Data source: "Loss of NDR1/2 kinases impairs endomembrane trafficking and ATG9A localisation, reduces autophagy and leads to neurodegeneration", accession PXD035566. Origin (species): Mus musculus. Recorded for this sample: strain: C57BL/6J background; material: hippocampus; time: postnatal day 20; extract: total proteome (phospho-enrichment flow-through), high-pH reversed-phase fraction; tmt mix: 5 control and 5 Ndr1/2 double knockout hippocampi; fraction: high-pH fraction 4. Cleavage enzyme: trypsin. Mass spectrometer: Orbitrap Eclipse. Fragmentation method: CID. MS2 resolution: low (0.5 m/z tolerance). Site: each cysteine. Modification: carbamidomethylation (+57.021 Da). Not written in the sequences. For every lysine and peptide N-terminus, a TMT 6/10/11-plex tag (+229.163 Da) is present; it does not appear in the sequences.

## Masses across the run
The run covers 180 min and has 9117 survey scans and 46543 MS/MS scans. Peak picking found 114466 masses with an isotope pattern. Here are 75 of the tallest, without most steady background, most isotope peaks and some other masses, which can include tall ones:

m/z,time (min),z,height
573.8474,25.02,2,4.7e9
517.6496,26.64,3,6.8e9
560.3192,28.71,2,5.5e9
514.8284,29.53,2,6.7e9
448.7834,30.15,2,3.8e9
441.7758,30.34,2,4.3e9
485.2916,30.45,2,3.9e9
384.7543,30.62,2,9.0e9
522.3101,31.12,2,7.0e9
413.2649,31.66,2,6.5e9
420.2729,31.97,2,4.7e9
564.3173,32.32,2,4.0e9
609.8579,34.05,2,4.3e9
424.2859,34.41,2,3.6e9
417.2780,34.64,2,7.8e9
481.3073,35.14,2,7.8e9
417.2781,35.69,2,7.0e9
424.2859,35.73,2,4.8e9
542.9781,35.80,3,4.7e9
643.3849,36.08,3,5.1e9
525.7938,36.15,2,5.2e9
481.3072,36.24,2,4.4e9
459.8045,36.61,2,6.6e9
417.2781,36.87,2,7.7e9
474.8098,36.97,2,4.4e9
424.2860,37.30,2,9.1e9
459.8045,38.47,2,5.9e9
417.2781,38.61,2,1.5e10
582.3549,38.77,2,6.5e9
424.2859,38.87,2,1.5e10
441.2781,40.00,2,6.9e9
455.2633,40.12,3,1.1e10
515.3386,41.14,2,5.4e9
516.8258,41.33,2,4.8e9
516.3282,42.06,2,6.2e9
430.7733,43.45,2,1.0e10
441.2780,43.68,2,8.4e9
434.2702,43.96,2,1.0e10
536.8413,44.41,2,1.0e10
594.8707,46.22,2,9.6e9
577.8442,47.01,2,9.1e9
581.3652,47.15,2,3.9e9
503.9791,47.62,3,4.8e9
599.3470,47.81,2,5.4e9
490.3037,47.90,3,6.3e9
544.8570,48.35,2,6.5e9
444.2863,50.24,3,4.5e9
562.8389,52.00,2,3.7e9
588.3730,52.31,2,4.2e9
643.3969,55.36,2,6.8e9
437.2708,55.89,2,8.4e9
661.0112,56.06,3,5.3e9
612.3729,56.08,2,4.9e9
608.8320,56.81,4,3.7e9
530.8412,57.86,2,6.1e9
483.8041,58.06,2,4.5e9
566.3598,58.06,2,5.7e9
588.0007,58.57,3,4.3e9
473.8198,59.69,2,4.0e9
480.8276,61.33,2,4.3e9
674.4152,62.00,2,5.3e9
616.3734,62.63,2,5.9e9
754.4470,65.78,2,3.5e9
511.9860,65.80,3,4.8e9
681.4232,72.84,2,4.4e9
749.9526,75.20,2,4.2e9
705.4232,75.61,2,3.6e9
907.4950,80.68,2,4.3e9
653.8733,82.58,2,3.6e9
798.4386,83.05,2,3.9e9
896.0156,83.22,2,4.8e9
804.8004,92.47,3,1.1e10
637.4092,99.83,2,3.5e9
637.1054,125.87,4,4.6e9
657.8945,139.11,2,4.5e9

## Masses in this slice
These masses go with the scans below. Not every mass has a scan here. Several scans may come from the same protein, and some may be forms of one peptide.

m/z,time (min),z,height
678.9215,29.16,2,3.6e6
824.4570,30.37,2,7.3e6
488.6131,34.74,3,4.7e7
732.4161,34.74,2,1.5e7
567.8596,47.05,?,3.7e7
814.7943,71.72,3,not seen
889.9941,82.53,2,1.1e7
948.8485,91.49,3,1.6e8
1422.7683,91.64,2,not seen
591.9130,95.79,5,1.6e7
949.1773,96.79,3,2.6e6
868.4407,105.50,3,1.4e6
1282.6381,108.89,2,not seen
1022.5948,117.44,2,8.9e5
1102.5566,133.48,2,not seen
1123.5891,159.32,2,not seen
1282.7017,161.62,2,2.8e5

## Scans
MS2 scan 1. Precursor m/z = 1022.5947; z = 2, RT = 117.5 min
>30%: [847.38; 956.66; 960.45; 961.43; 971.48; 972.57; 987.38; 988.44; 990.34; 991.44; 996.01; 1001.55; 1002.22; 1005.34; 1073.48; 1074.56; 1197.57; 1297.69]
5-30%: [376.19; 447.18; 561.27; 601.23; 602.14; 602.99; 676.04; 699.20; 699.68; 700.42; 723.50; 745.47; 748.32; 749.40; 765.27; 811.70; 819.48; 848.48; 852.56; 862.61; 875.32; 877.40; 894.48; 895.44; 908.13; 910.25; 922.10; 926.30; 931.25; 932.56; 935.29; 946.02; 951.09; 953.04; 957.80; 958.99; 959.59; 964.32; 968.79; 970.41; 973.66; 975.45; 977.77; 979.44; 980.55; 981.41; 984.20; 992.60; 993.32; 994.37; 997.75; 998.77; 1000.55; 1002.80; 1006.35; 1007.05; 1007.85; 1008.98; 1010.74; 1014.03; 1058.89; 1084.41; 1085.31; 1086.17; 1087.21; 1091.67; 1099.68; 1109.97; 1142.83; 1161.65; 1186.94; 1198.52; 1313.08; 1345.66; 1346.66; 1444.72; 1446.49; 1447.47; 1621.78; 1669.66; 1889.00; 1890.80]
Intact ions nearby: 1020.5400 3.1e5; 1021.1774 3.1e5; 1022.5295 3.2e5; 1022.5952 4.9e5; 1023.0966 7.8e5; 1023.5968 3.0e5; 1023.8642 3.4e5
Match: NQEFVLLPANEIAK
Match confidence: 0.90
Annotated peaks: y7 (971.48) | b7 (1073.48) | b6 (960.45) | b5 (847.38) | y9 (1197.57) | y1 (376.19) | b5 13C (848.48) | b4 (748.32) | y9 13C (1198.52) | y2 (447.18) | b3 (601.23) | a6 (932.56)

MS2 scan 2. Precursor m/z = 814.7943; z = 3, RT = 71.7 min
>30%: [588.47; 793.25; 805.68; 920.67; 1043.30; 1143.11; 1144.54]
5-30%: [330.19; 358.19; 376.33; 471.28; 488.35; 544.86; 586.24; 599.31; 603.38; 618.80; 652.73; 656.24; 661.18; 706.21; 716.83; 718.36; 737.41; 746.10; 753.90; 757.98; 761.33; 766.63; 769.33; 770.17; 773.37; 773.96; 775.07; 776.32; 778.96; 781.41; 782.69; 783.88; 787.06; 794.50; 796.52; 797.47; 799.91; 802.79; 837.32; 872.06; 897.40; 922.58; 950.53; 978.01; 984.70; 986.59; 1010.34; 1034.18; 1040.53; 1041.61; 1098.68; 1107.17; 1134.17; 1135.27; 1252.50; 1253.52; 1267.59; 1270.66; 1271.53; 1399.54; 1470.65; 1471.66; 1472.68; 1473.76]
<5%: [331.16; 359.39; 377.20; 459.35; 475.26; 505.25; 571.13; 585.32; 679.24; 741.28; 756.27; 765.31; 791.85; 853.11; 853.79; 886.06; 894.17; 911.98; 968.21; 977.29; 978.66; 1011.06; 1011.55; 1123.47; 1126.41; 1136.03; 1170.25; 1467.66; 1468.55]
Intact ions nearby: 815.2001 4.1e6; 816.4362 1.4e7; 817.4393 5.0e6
Match: QLQGIQIQEAETRDQVK
Match confidence: 0.99
Annotated peaks: y16²⁺ (1043.30) | y8²⁺ (588.47) | b14²⁺ (920.67) | y14²⁺ (922.58) | y15²⁺ (986.59) | y6²⁺ (488.35) | y1 (376.33) | y3 (603.38) | b16²⁺ or y16-H2O²⁺ (1034.18) | b1 (358.19) | b3 (599.31) | b6 (897.40) | b9 (1267.59) | y4 (718.36) | b5 (769.33) | y10²⁺ (716.83) | y12²⁺ (837.32) | b15²⁺ (984.70) | b4 (656.24) | y11²⁺ (773.37) | b2 (471.28) | a1 (330.19) | y2 (475.26) | y13²⁺ (894.17) | y3-H2O (585.32) | y1 13C (377.20) | b1 13C (359.39)

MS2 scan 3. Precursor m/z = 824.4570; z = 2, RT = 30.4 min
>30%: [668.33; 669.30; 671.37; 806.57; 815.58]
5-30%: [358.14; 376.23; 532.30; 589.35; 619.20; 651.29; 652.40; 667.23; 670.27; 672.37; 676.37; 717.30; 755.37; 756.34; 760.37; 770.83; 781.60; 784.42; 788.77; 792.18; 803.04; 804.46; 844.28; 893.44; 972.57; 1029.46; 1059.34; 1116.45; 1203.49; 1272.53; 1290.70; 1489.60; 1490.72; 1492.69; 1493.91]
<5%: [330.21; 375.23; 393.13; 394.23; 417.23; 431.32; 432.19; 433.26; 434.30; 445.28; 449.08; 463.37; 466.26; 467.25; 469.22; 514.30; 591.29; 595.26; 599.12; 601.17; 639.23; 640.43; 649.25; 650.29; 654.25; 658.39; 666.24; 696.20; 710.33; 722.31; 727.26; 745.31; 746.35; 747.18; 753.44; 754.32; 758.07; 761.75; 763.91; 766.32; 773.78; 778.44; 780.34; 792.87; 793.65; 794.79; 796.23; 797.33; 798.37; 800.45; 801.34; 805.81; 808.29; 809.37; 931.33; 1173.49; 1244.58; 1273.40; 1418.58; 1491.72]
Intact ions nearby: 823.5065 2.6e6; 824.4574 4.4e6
Match: QSSSGPASQGGVK
Match confidence: 0.99
Annotated peaks: prec-H2O²⁺ (815.58) | y12 (1290.70) | y1 (376.23) | b12 (1272.53) | y4 (589.35) | b6-H2O (755.37) | y8 (972.57) | y9 (1029.46) | b10 or y10 (1116.45) | y6 (804.46) | b9 (1059.34) | b4 (619.20) | b5 (676.37) | y11 (1203.49) | b7 (844.28) | y5 (717.30) | b8 (931.33) | b2 (445.28) | a4 (591.29) | b11 (1173.49) | a1 (330.21) | b12 13C (1273.40) | b5-H2O (658.39) | a2 (417.23)

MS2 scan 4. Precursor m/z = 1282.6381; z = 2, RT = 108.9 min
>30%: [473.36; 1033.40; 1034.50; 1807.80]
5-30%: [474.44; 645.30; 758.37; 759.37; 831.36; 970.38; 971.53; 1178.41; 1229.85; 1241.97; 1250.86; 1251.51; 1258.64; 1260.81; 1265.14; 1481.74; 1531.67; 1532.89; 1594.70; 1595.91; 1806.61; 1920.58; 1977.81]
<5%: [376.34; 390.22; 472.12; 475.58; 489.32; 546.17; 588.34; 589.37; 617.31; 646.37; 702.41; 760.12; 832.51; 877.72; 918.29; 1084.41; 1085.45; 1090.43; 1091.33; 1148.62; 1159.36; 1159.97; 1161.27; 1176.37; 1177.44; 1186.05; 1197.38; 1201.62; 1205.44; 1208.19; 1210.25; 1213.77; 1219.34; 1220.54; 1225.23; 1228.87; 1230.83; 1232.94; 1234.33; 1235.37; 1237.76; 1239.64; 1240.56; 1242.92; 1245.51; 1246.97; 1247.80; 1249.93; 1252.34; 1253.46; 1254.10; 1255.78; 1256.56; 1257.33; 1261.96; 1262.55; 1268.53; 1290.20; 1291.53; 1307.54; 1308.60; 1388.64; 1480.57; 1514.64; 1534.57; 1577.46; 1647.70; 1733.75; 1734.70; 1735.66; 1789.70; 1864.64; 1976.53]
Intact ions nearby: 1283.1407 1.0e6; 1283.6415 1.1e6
Match: CVGVGESDGSIW[+3.9949]NPDGIDPK
Match confidence: 0.90
Annotated peaks: y2 (473.36) | b8 (1033.40) | b8 13C (1034.50) | y5 (758.37) | y2 13C (474.44) | b15 (1806.61) | y12 (1531.67) | b13 (1594.70) | y7 (970.38) | y5 13C (759.37) | b6 (831.36) | b4 (645.30) | b12 (1480.57) | y8 (1084.41) | y3 (588.34) | b6 13C (832.51) | b10 (1177.44) | a11 (1262.55) | b2 (489.32) | b5 (702.41) | y9-H2O (1256.56) | b15-NH3 (1789.70) | b3 (546.17) | y1 (376.34) | y3 13C (589.37) | b4 13C (646.37)

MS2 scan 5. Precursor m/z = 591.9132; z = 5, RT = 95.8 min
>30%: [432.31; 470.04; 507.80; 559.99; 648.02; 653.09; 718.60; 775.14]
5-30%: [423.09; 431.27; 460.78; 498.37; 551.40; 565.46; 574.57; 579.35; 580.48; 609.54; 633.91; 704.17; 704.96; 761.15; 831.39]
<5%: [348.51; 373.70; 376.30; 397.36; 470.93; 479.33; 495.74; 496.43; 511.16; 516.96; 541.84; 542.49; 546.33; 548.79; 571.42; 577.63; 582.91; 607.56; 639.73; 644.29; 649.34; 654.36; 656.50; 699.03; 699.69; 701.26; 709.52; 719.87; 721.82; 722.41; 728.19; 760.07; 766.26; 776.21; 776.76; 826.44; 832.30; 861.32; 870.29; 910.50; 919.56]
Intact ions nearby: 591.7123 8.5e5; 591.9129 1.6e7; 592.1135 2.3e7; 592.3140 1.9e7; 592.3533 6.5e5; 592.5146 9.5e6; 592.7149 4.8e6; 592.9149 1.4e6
Match: YERDSNYHLLMSVQESLERK
Match confidence: 0.99
Annotated peaks: y10²⁺ (718.60) | b8²⁺ (648.02) | y11²⁺ (775.14) | y9²⁺ (653.09) | b10³⁺ (507.80) | y7²⁺ (559.99) | b7²⁺ (579.35) | b11³⁺ (551.40) | y8²⁺ (609.54) | b10²⁺ (761.15) | b9²⁺ (704.17) | y5²⁺ (431.27) | y12²⁺ (831.39) | b11²⁺ (826.44)

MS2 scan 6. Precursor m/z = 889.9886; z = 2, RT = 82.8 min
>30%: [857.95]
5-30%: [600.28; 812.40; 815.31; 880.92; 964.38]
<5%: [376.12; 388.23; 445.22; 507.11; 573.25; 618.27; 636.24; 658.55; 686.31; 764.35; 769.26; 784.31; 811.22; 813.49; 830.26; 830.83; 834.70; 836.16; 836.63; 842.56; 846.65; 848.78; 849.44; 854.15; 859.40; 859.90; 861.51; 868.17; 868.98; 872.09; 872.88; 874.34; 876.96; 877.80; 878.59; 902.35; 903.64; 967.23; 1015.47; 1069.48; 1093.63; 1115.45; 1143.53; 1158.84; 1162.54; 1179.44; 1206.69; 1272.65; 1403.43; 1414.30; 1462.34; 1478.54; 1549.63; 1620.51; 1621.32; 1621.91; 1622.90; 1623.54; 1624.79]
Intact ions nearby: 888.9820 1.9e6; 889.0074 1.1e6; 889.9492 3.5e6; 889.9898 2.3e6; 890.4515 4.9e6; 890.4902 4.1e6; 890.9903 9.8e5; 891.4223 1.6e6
Match: SQQLESLQEMK
Match confidence: 0.99
Annotated peaks: prec-H2O²⁺ (880.92) | b5 (815.31) | y6 (964.38) | b9 (1272.65) | b4 (686.31) | a6 (874.34) | y2 (507.11) | a8 (1115.45) | b3 (573.25) | b8 (1143.53) | y3 (636.24) | y8 (1206.69)

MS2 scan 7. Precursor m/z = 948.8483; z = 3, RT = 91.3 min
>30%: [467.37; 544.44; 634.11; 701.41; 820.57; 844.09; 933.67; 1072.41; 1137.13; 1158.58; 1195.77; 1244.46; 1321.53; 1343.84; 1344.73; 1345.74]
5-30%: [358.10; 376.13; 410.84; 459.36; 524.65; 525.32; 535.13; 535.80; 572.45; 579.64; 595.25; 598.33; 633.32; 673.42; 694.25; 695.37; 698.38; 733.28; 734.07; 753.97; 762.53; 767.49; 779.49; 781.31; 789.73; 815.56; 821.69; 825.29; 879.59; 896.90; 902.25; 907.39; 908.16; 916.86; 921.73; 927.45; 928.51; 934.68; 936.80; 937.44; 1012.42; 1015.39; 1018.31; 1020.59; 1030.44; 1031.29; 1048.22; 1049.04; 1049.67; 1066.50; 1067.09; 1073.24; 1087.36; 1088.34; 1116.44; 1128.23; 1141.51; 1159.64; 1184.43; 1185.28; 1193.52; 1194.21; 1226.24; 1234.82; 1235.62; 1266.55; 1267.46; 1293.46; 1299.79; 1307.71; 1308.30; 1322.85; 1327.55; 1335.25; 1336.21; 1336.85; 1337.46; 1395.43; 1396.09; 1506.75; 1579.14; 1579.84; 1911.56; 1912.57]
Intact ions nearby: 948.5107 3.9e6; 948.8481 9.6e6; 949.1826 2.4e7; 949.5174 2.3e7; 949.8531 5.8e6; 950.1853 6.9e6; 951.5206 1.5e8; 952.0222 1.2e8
Match: QTIENSQGAYQEAFDISKK
Match confidence: 0.99
Annotated peaks: y4²⁺ (467.37) | y3 (820.57) | y18²⁺ (1244.46) | y16²⁺ (1137.13) | b9 (1158.58) | y4 (933.67) | a3 (544.44) | b4 (701.41) | y7²⁺ (634.11) | y6 (1195.77) | y15²⁺ (1072.41) | y10²⁺ (844.09) | b10 (1321.53) | b5 (815.56) | y7 (1266.55) | b7 (1030.44) | y12²⁺ (908.16) | b3 (572.45) | y3 13C (821.69) | y1 (376.13) | y9²⁺ (762.53) | b12²⁺ (789.73) | b18-H2O²⁺ (1226.24) | y7 13C (1267.46) | y16-H2O²⁺ (1128.23) | b1 (358.10) | y8²⁺ (698.38) | b9 13C (1159.64) | b2 (459.36) | y11²⁺ (879.59) | y6²⁺ (598.33) | b7 13C (1031.29) | y17²⁺ (1193.52) | y3²⁺ (410.84) | y14²⁺ (1015.39) | a4 (673.42) | y4 13C (934.68) | b7-H2O (1012.42) | b9²⁺ (579.64) | b8 (1087.36) | b13²⁺ (825.29)

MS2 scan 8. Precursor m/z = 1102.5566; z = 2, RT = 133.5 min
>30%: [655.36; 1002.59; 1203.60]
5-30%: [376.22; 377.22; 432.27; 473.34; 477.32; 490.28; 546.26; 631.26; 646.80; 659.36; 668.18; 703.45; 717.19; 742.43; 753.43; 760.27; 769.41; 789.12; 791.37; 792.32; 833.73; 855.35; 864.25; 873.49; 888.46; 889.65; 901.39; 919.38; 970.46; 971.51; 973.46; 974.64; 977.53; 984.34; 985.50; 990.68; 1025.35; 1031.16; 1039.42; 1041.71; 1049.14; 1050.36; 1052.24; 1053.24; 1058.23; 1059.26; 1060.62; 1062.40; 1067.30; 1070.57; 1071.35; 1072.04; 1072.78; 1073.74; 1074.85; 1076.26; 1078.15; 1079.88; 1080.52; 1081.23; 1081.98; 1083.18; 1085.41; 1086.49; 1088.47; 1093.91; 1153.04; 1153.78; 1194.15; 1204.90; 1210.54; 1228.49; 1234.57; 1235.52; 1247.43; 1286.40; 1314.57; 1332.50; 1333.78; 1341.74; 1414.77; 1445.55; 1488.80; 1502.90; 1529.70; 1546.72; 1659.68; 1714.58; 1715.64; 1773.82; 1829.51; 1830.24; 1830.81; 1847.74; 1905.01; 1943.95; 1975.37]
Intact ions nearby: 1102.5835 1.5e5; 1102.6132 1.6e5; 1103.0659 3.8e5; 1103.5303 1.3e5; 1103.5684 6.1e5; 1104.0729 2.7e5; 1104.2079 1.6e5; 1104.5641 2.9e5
Match: FVAEDLSQDCFWTK
Match confidence: 0.90
Annotated peaks: y6 (1085.41) | b5 (791.37) | y1 (376.22) | y5 (970.46) | y6 13C (1086.49) | b5 13C (792.32) | b9 (1234.57) | b9 13C (1235.52) | y2 (477.32) | b7-H2O (973.46)

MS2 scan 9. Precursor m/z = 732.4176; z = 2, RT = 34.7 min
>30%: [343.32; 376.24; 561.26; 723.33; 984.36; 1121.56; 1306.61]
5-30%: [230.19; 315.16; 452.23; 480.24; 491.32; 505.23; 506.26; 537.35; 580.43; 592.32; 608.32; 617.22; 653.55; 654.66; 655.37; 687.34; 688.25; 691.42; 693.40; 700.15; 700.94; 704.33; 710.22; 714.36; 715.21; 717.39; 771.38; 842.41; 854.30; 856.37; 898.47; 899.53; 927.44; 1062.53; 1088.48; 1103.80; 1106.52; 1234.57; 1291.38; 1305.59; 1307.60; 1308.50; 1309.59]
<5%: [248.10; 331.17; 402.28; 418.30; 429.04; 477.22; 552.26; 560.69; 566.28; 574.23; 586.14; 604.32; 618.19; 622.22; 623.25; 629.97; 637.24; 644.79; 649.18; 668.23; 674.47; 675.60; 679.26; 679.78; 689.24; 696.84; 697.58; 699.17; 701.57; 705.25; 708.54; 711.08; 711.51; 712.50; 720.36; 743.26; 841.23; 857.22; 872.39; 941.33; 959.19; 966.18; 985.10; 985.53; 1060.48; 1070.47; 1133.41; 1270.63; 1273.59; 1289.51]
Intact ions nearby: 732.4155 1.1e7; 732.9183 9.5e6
Match: IHGAYTSEK
Match confidence: 0.99
Annotated peaks: y8 (1121.56) | prec-H2O²⁺ (723.33) | y7 (984.36) | y8²⁺ (561.26) | b1 (343.32) | y1 (376.24) | y4 (693.40) | y5 (856.37) | b2 (480.24) | b4 (608.32) | b8 (1088.48) | y6 (927.44) | y3 (592.32) | a1 (315.16) | b5 (771.38) | b3 (537.35) | y2 (505.23) | a2 (452.23) | y5 13C (857.22) | b8-H2O (1070.47) | a8 (1060.48) | b6 (872.39)

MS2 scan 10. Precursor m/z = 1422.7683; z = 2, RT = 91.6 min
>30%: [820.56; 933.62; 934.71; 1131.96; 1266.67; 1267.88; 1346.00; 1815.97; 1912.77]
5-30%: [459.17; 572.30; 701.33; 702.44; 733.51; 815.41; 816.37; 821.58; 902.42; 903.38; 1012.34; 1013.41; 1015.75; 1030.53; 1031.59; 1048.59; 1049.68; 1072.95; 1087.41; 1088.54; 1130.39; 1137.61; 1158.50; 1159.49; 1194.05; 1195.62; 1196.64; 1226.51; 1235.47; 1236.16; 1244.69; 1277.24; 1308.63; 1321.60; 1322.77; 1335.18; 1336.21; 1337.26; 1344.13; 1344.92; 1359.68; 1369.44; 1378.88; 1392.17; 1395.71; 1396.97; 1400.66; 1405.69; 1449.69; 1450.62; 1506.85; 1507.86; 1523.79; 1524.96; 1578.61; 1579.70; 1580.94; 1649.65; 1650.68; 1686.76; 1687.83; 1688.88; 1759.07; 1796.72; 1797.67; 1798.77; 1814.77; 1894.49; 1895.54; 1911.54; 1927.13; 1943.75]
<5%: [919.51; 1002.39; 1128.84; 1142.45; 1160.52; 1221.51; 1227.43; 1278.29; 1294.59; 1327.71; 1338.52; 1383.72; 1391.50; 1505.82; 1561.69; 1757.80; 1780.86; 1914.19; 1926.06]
The same neutral mass as scan 7, in a different charge state and at about the same time. The peaks in common include that scan's b7, b8, b9, b10, y3, y4, y6 and y7.
Match: QTIENSQGAYQEAFDISKK
Match confidence: 0.99
Annotated peaks: y4 (933.62) | y4 13C (934.71) | y3 (820.56) | y7 (1266.67) | b7 (1030.53) | y5 (1048.59) | b4 (701.33) | b9 (1158.50) | b5 (815.41) | y6 (1195.62) | b10 (1321.60) | y5 13C (1049.68) | b9 13C (1159.49) | b10 13C (1322.77) | y10 (1686.76) | y6 13C (1196.64) | b8 (1087.41) | y8 (1395.71) | y2 (733.51) | y3 13C (821.58) | b12 (1578.61) | b6 (902.42) | y9 (1523.79) | b3 (572.30) | b11 (1449.69) | b14 (1796.72) | b8 13C (1088.54) | b4 13C (702.44) | b13 (1649.65) | b5 13C (816.37) | y8-NH3 (1378.88) | b6 13C (903.38) | b7-H2O (1012.34) | b2 (459.17) | a7 (1002.39) | y9-H2O (1505.82) | y11 (1757.80) | b12-NH3 (1561.69) | y13-NH3 (1926.06)

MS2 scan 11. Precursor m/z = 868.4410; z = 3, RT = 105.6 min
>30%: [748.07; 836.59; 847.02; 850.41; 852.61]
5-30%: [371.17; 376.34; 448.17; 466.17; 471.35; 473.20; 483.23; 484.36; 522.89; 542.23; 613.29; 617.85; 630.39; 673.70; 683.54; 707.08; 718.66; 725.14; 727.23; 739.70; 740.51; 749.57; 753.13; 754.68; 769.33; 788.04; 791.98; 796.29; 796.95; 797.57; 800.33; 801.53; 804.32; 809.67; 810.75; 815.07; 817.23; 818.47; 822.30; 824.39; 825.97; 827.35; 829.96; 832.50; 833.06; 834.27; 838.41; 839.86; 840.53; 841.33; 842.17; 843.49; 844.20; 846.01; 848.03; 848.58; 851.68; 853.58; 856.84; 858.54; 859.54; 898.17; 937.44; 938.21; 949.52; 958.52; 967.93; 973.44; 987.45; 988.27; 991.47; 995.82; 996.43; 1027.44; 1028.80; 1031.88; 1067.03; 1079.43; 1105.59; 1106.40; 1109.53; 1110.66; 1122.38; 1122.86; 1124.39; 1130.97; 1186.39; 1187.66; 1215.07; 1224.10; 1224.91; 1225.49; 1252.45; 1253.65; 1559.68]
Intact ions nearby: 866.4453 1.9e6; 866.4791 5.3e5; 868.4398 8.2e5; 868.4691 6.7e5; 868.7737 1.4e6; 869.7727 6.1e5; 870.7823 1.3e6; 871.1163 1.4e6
Match: LQAAGGPLGDFSSEPLQMDRER
Match confidence: 0.99
Annotated peaks: y12²⁺ (748.07) | b7 (824.39) | b10 (1109.53) | y8²⁺ (522.89) | y21²⁺ (1130.97) | b21²⁺ (1215.07) | y8-NH3 (1027.44) | y18²⁺ (995.82) | y19²⁺ (1031.88) | y20²⁺ (1067.03) | b4 (613.29) | b10 13C (1110.66) | b3 (542.23) | b17²⁺ (949.52) | b14 (1559.68) | b8 (937.44) | b2 (471.35)

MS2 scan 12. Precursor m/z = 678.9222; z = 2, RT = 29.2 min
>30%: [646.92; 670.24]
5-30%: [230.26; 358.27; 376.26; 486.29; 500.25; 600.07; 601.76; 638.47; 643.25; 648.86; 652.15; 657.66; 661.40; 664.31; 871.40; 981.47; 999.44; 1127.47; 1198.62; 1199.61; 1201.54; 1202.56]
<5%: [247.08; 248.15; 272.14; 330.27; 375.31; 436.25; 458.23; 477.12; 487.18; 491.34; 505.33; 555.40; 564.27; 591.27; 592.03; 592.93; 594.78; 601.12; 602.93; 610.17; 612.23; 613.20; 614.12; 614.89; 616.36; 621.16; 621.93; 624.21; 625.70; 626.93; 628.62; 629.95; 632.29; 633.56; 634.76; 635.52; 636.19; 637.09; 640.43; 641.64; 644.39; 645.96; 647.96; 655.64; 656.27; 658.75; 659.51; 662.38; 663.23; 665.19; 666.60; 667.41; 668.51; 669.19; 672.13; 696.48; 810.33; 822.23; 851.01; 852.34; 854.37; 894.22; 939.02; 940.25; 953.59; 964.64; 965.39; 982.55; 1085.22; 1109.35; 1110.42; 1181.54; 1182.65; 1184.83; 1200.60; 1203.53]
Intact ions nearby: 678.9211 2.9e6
Match: QQPLREK
Match confidence: 0.90
Annotated peaks: prec-H2O²⁺ (670.24) | y3 (661.40) | y5 (871.40) | y6 (999.44) | b2 (486.29) | y3-H2O (643.25) | y1 (376.26) | b6 (981.47) | y6²⁺ (500.25) | y2 (505.33) | a6 (953.59) | b5 (852.34) | y3 13C (662.38) | a2 (458.23) | y5²⁺ (436.25) | a1 (330.27) | b2 13C (487.18)

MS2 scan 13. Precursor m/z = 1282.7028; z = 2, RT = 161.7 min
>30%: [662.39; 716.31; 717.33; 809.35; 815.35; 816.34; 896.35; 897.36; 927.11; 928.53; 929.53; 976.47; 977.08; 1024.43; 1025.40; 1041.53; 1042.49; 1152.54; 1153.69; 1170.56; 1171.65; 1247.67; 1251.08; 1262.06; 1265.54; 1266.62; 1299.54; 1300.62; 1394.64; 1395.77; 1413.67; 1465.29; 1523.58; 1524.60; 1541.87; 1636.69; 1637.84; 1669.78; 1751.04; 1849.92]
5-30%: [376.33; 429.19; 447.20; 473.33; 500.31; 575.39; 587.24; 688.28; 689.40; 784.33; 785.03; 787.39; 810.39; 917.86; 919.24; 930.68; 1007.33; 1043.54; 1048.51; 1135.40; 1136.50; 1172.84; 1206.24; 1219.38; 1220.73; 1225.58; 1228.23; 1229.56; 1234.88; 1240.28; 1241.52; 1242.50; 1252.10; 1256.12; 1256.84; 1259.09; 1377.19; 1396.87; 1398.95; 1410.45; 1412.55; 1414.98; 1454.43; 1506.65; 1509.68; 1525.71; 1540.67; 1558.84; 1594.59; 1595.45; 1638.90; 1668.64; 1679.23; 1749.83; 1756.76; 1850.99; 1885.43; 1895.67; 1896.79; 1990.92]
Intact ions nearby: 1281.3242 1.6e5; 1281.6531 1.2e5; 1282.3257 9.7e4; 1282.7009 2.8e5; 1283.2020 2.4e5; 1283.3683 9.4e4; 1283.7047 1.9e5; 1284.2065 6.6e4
Match: AQASEVLLEELQQSFSQAK
Match confidence: 0.99
Annotated peaks: b7 (928.53) | b6 (815.35) | b5 (716.31) | b8 (1041.53) | b9 (1170.56) | y9 (1265.54) | b9 13C (1171.65) | b7 13C (929.53) | y6 (896.35) | b8 13C (1042.49) | y8 (1152.54) | y11 (1523.58) | b6 13C (816.34) | y10 (1394.64) | y7 (1024.43) | y4 (662.39) | y12 (1636.69) | y6 13C (897.36) | y9 13C (1266.62) | b10 (1299.54) | b5 13C (717.33) | y5 (809.35) | b11 (1412.55) | b12 (1540.67) | y13 (1749.83) | b4 (587.24) | y2 (447.20) | b3 (500.31) | y1 (376.33) | y5 13C (810.39) | y3 (575.39) | y11-NH3 (1506.65) | a5 (688.28) | a6 (787.39) | b2 (429.19)

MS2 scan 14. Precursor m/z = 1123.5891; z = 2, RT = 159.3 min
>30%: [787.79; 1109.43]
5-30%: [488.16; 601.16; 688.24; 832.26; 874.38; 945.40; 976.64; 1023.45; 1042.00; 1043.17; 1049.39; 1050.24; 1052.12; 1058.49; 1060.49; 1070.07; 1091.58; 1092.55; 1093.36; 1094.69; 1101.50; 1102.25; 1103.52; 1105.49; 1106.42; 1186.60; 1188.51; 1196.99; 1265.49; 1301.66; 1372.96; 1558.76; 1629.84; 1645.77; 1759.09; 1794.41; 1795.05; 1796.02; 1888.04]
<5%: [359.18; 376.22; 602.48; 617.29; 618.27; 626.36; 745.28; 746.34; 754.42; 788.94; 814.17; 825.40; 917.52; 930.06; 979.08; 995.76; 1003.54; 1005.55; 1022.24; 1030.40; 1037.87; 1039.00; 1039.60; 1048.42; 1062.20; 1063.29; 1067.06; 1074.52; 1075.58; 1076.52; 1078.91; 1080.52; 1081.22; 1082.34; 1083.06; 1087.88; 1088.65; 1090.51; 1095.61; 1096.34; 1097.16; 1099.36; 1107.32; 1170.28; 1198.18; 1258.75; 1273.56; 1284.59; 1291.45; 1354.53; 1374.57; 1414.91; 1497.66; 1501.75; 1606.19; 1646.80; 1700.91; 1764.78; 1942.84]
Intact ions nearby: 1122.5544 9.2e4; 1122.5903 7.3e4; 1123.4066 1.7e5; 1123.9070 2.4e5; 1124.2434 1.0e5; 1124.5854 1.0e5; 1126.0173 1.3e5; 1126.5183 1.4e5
Match: EELSGSLLQSVQEALEER
Match confidence: 0.99
Annotated peaks: b15-H2O (1796.02) | b8 (1058.49) | y9 (1060.49) | b9 (1186.60) | y11 (1301.66) | y15 (1645.77) | y10 (1188.51) | b7 (945.40) | b13 (1629.84) | y14 (1558.76) | b2 (488.16) | y7 (874.38) | y17 (1888.04) | b4 (688.24) | y6 (746.34) | y15 13C (1646.80) | y5 (617.29) | b14 (1700.91) | b5 (745.28) | y13 (1501.75) | a7 (917.52) | b10 (1273.56) | y11-NH3 (1284.59) | b1 (359.18)

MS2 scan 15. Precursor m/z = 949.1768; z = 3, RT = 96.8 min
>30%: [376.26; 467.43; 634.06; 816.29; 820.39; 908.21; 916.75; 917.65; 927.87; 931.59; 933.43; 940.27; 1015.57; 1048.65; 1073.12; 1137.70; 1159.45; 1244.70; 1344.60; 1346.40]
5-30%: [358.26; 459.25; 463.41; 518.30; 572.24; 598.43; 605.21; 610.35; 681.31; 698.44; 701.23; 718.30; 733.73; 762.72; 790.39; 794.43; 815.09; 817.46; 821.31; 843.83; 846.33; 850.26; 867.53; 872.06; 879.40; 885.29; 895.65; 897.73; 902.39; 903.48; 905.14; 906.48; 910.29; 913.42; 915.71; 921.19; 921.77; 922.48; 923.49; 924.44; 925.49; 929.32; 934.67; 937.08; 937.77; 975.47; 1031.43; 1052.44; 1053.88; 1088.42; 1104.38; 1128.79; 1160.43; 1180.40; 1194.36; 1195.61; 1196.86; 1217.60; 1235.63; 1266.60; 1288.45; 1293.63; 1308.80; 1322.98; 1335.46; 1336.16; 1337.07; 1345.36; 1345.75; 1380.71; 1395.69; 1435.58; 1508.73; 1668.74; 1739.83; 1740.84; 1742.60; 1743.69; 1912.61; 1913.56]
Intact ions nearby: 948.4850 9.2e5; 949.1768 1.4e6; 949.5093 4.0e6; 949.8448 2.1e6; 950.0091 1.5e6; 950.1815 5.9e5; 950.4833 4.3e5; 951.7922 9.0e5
Against scan 7, this peptide measures about 0.99 Da heavier. Shared peaks include that scan's y7²⁺, y8²⁺, y9²⁺, y10²⁺, y11²⁺, y12²⁺, y14²⁺ and y18²⁺.
Match: QTIEN[+0.9840]SQGAYQEAFDISKK
Match confidence: 0.95
Annotated peaks: y4²⁺ (467.43) | y14²⁺ (1015.57) | y12²⁺ (908.21) | y18²⁺ (1244.70) | y4 (933.43) | y1 (376.26) | y3 (820.39) | b5 (816.29) | y16²⁺ (1137.70) | y5 (1048.65) | b9 (1159.45) | y15²⁺ (1073.12) | y7²⁺ (634.06) | b4 (701.23) | b7 (1031.43) | y6 (1195.61) | y7 (1266.60) | y17²⁺ (1194.36) | b3 (572.24) | b6-H2O (885.29) | b18²⁺ or y18-H2O²⁺ (1235.63) | b12²⁺ (790.39) | y10²⁺ (843.83) | b15 (1912.61) | y11²⁺ (879.40) | b9 13C (1160.43) | y8²⁺ (698.44) | b1 or y1-H2O (358.26) | y8 (1395.69) | b8 (1088.42) | b2 (459.25) | b5 13C (817.46) | y9²⁺ (762.72) | y6²⁺ (598.43) | b15 13C (1913.56) | y3 13C (821.31)

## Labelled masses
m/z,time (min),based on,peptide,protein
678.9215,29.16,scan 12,QQPLREK,Diaph1
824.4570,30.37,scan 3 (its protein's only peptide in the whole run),QSSSGPASQGGVK,Nelfe (rests on one peptide)
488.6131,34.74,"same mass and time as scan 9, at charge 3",IHGAYTSEK,Gnl1
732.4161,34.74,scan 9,IHGAYTSEK,Gnl1
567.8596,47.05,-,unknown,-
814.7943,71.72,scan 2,QLQGIQIQEAETRDQVK,Rabep1
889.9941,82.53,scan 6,SQQLESLQEMK,Rabep1
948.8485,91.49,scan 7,QTIENSQGAYQEAFDISKK,Ywhaq
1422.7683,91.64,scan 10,QTIENSQGAYQEAFDISKK,Ywhaq
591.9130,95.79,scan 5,YERDSNYHLLMSVQESLERK,Glud1
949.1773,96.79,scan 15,QTIEN[+0.9840]SQGAYQEAFDISKK,Ywhaq
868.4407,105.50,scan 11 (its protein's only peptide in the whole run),LQAAGGPLGDFSSEPLQMDRER,Dennd1a (rests on one peptide)
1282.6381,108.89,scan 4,CVGVGESDGSIW[+3.9949]NPDGIDPK,Glud1
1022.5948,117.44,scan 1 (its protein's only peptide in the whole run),NQEFVLLPANEIAK,Klhl5 (rests on one peptide)
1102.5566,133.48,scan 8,FVAEDLSQDCFWTK,Diaph1
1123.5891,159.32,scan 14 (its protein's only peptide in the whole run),EELSGSLLQSVQEALEER,Map4k2 (rests on one peptide)
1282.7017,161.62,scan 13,AQASEVLLEELQQSFSQAK,Rabep1

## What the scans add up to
- Scans 2, 6 and 13: 3 peptides of Rab GTPase-binding effector protein 1 (Rabep1, O35551). These scans cover residues 542-558, 603-621 and 766-776 of its 862 residues.
- Scans 4 and 5: 2 peptides of Glutamate dehydrogenase 1, mitochondrial (Glud1, P26443). These scans cover residues 327-346 and 458-477 of its 558 residues.
- Scans 8 and 12: 2 peptides of Protein diaphanous homolog 1 (Diaph1, O08808). These scans cover residues 101-107 and 770-783 of its 1255 residues.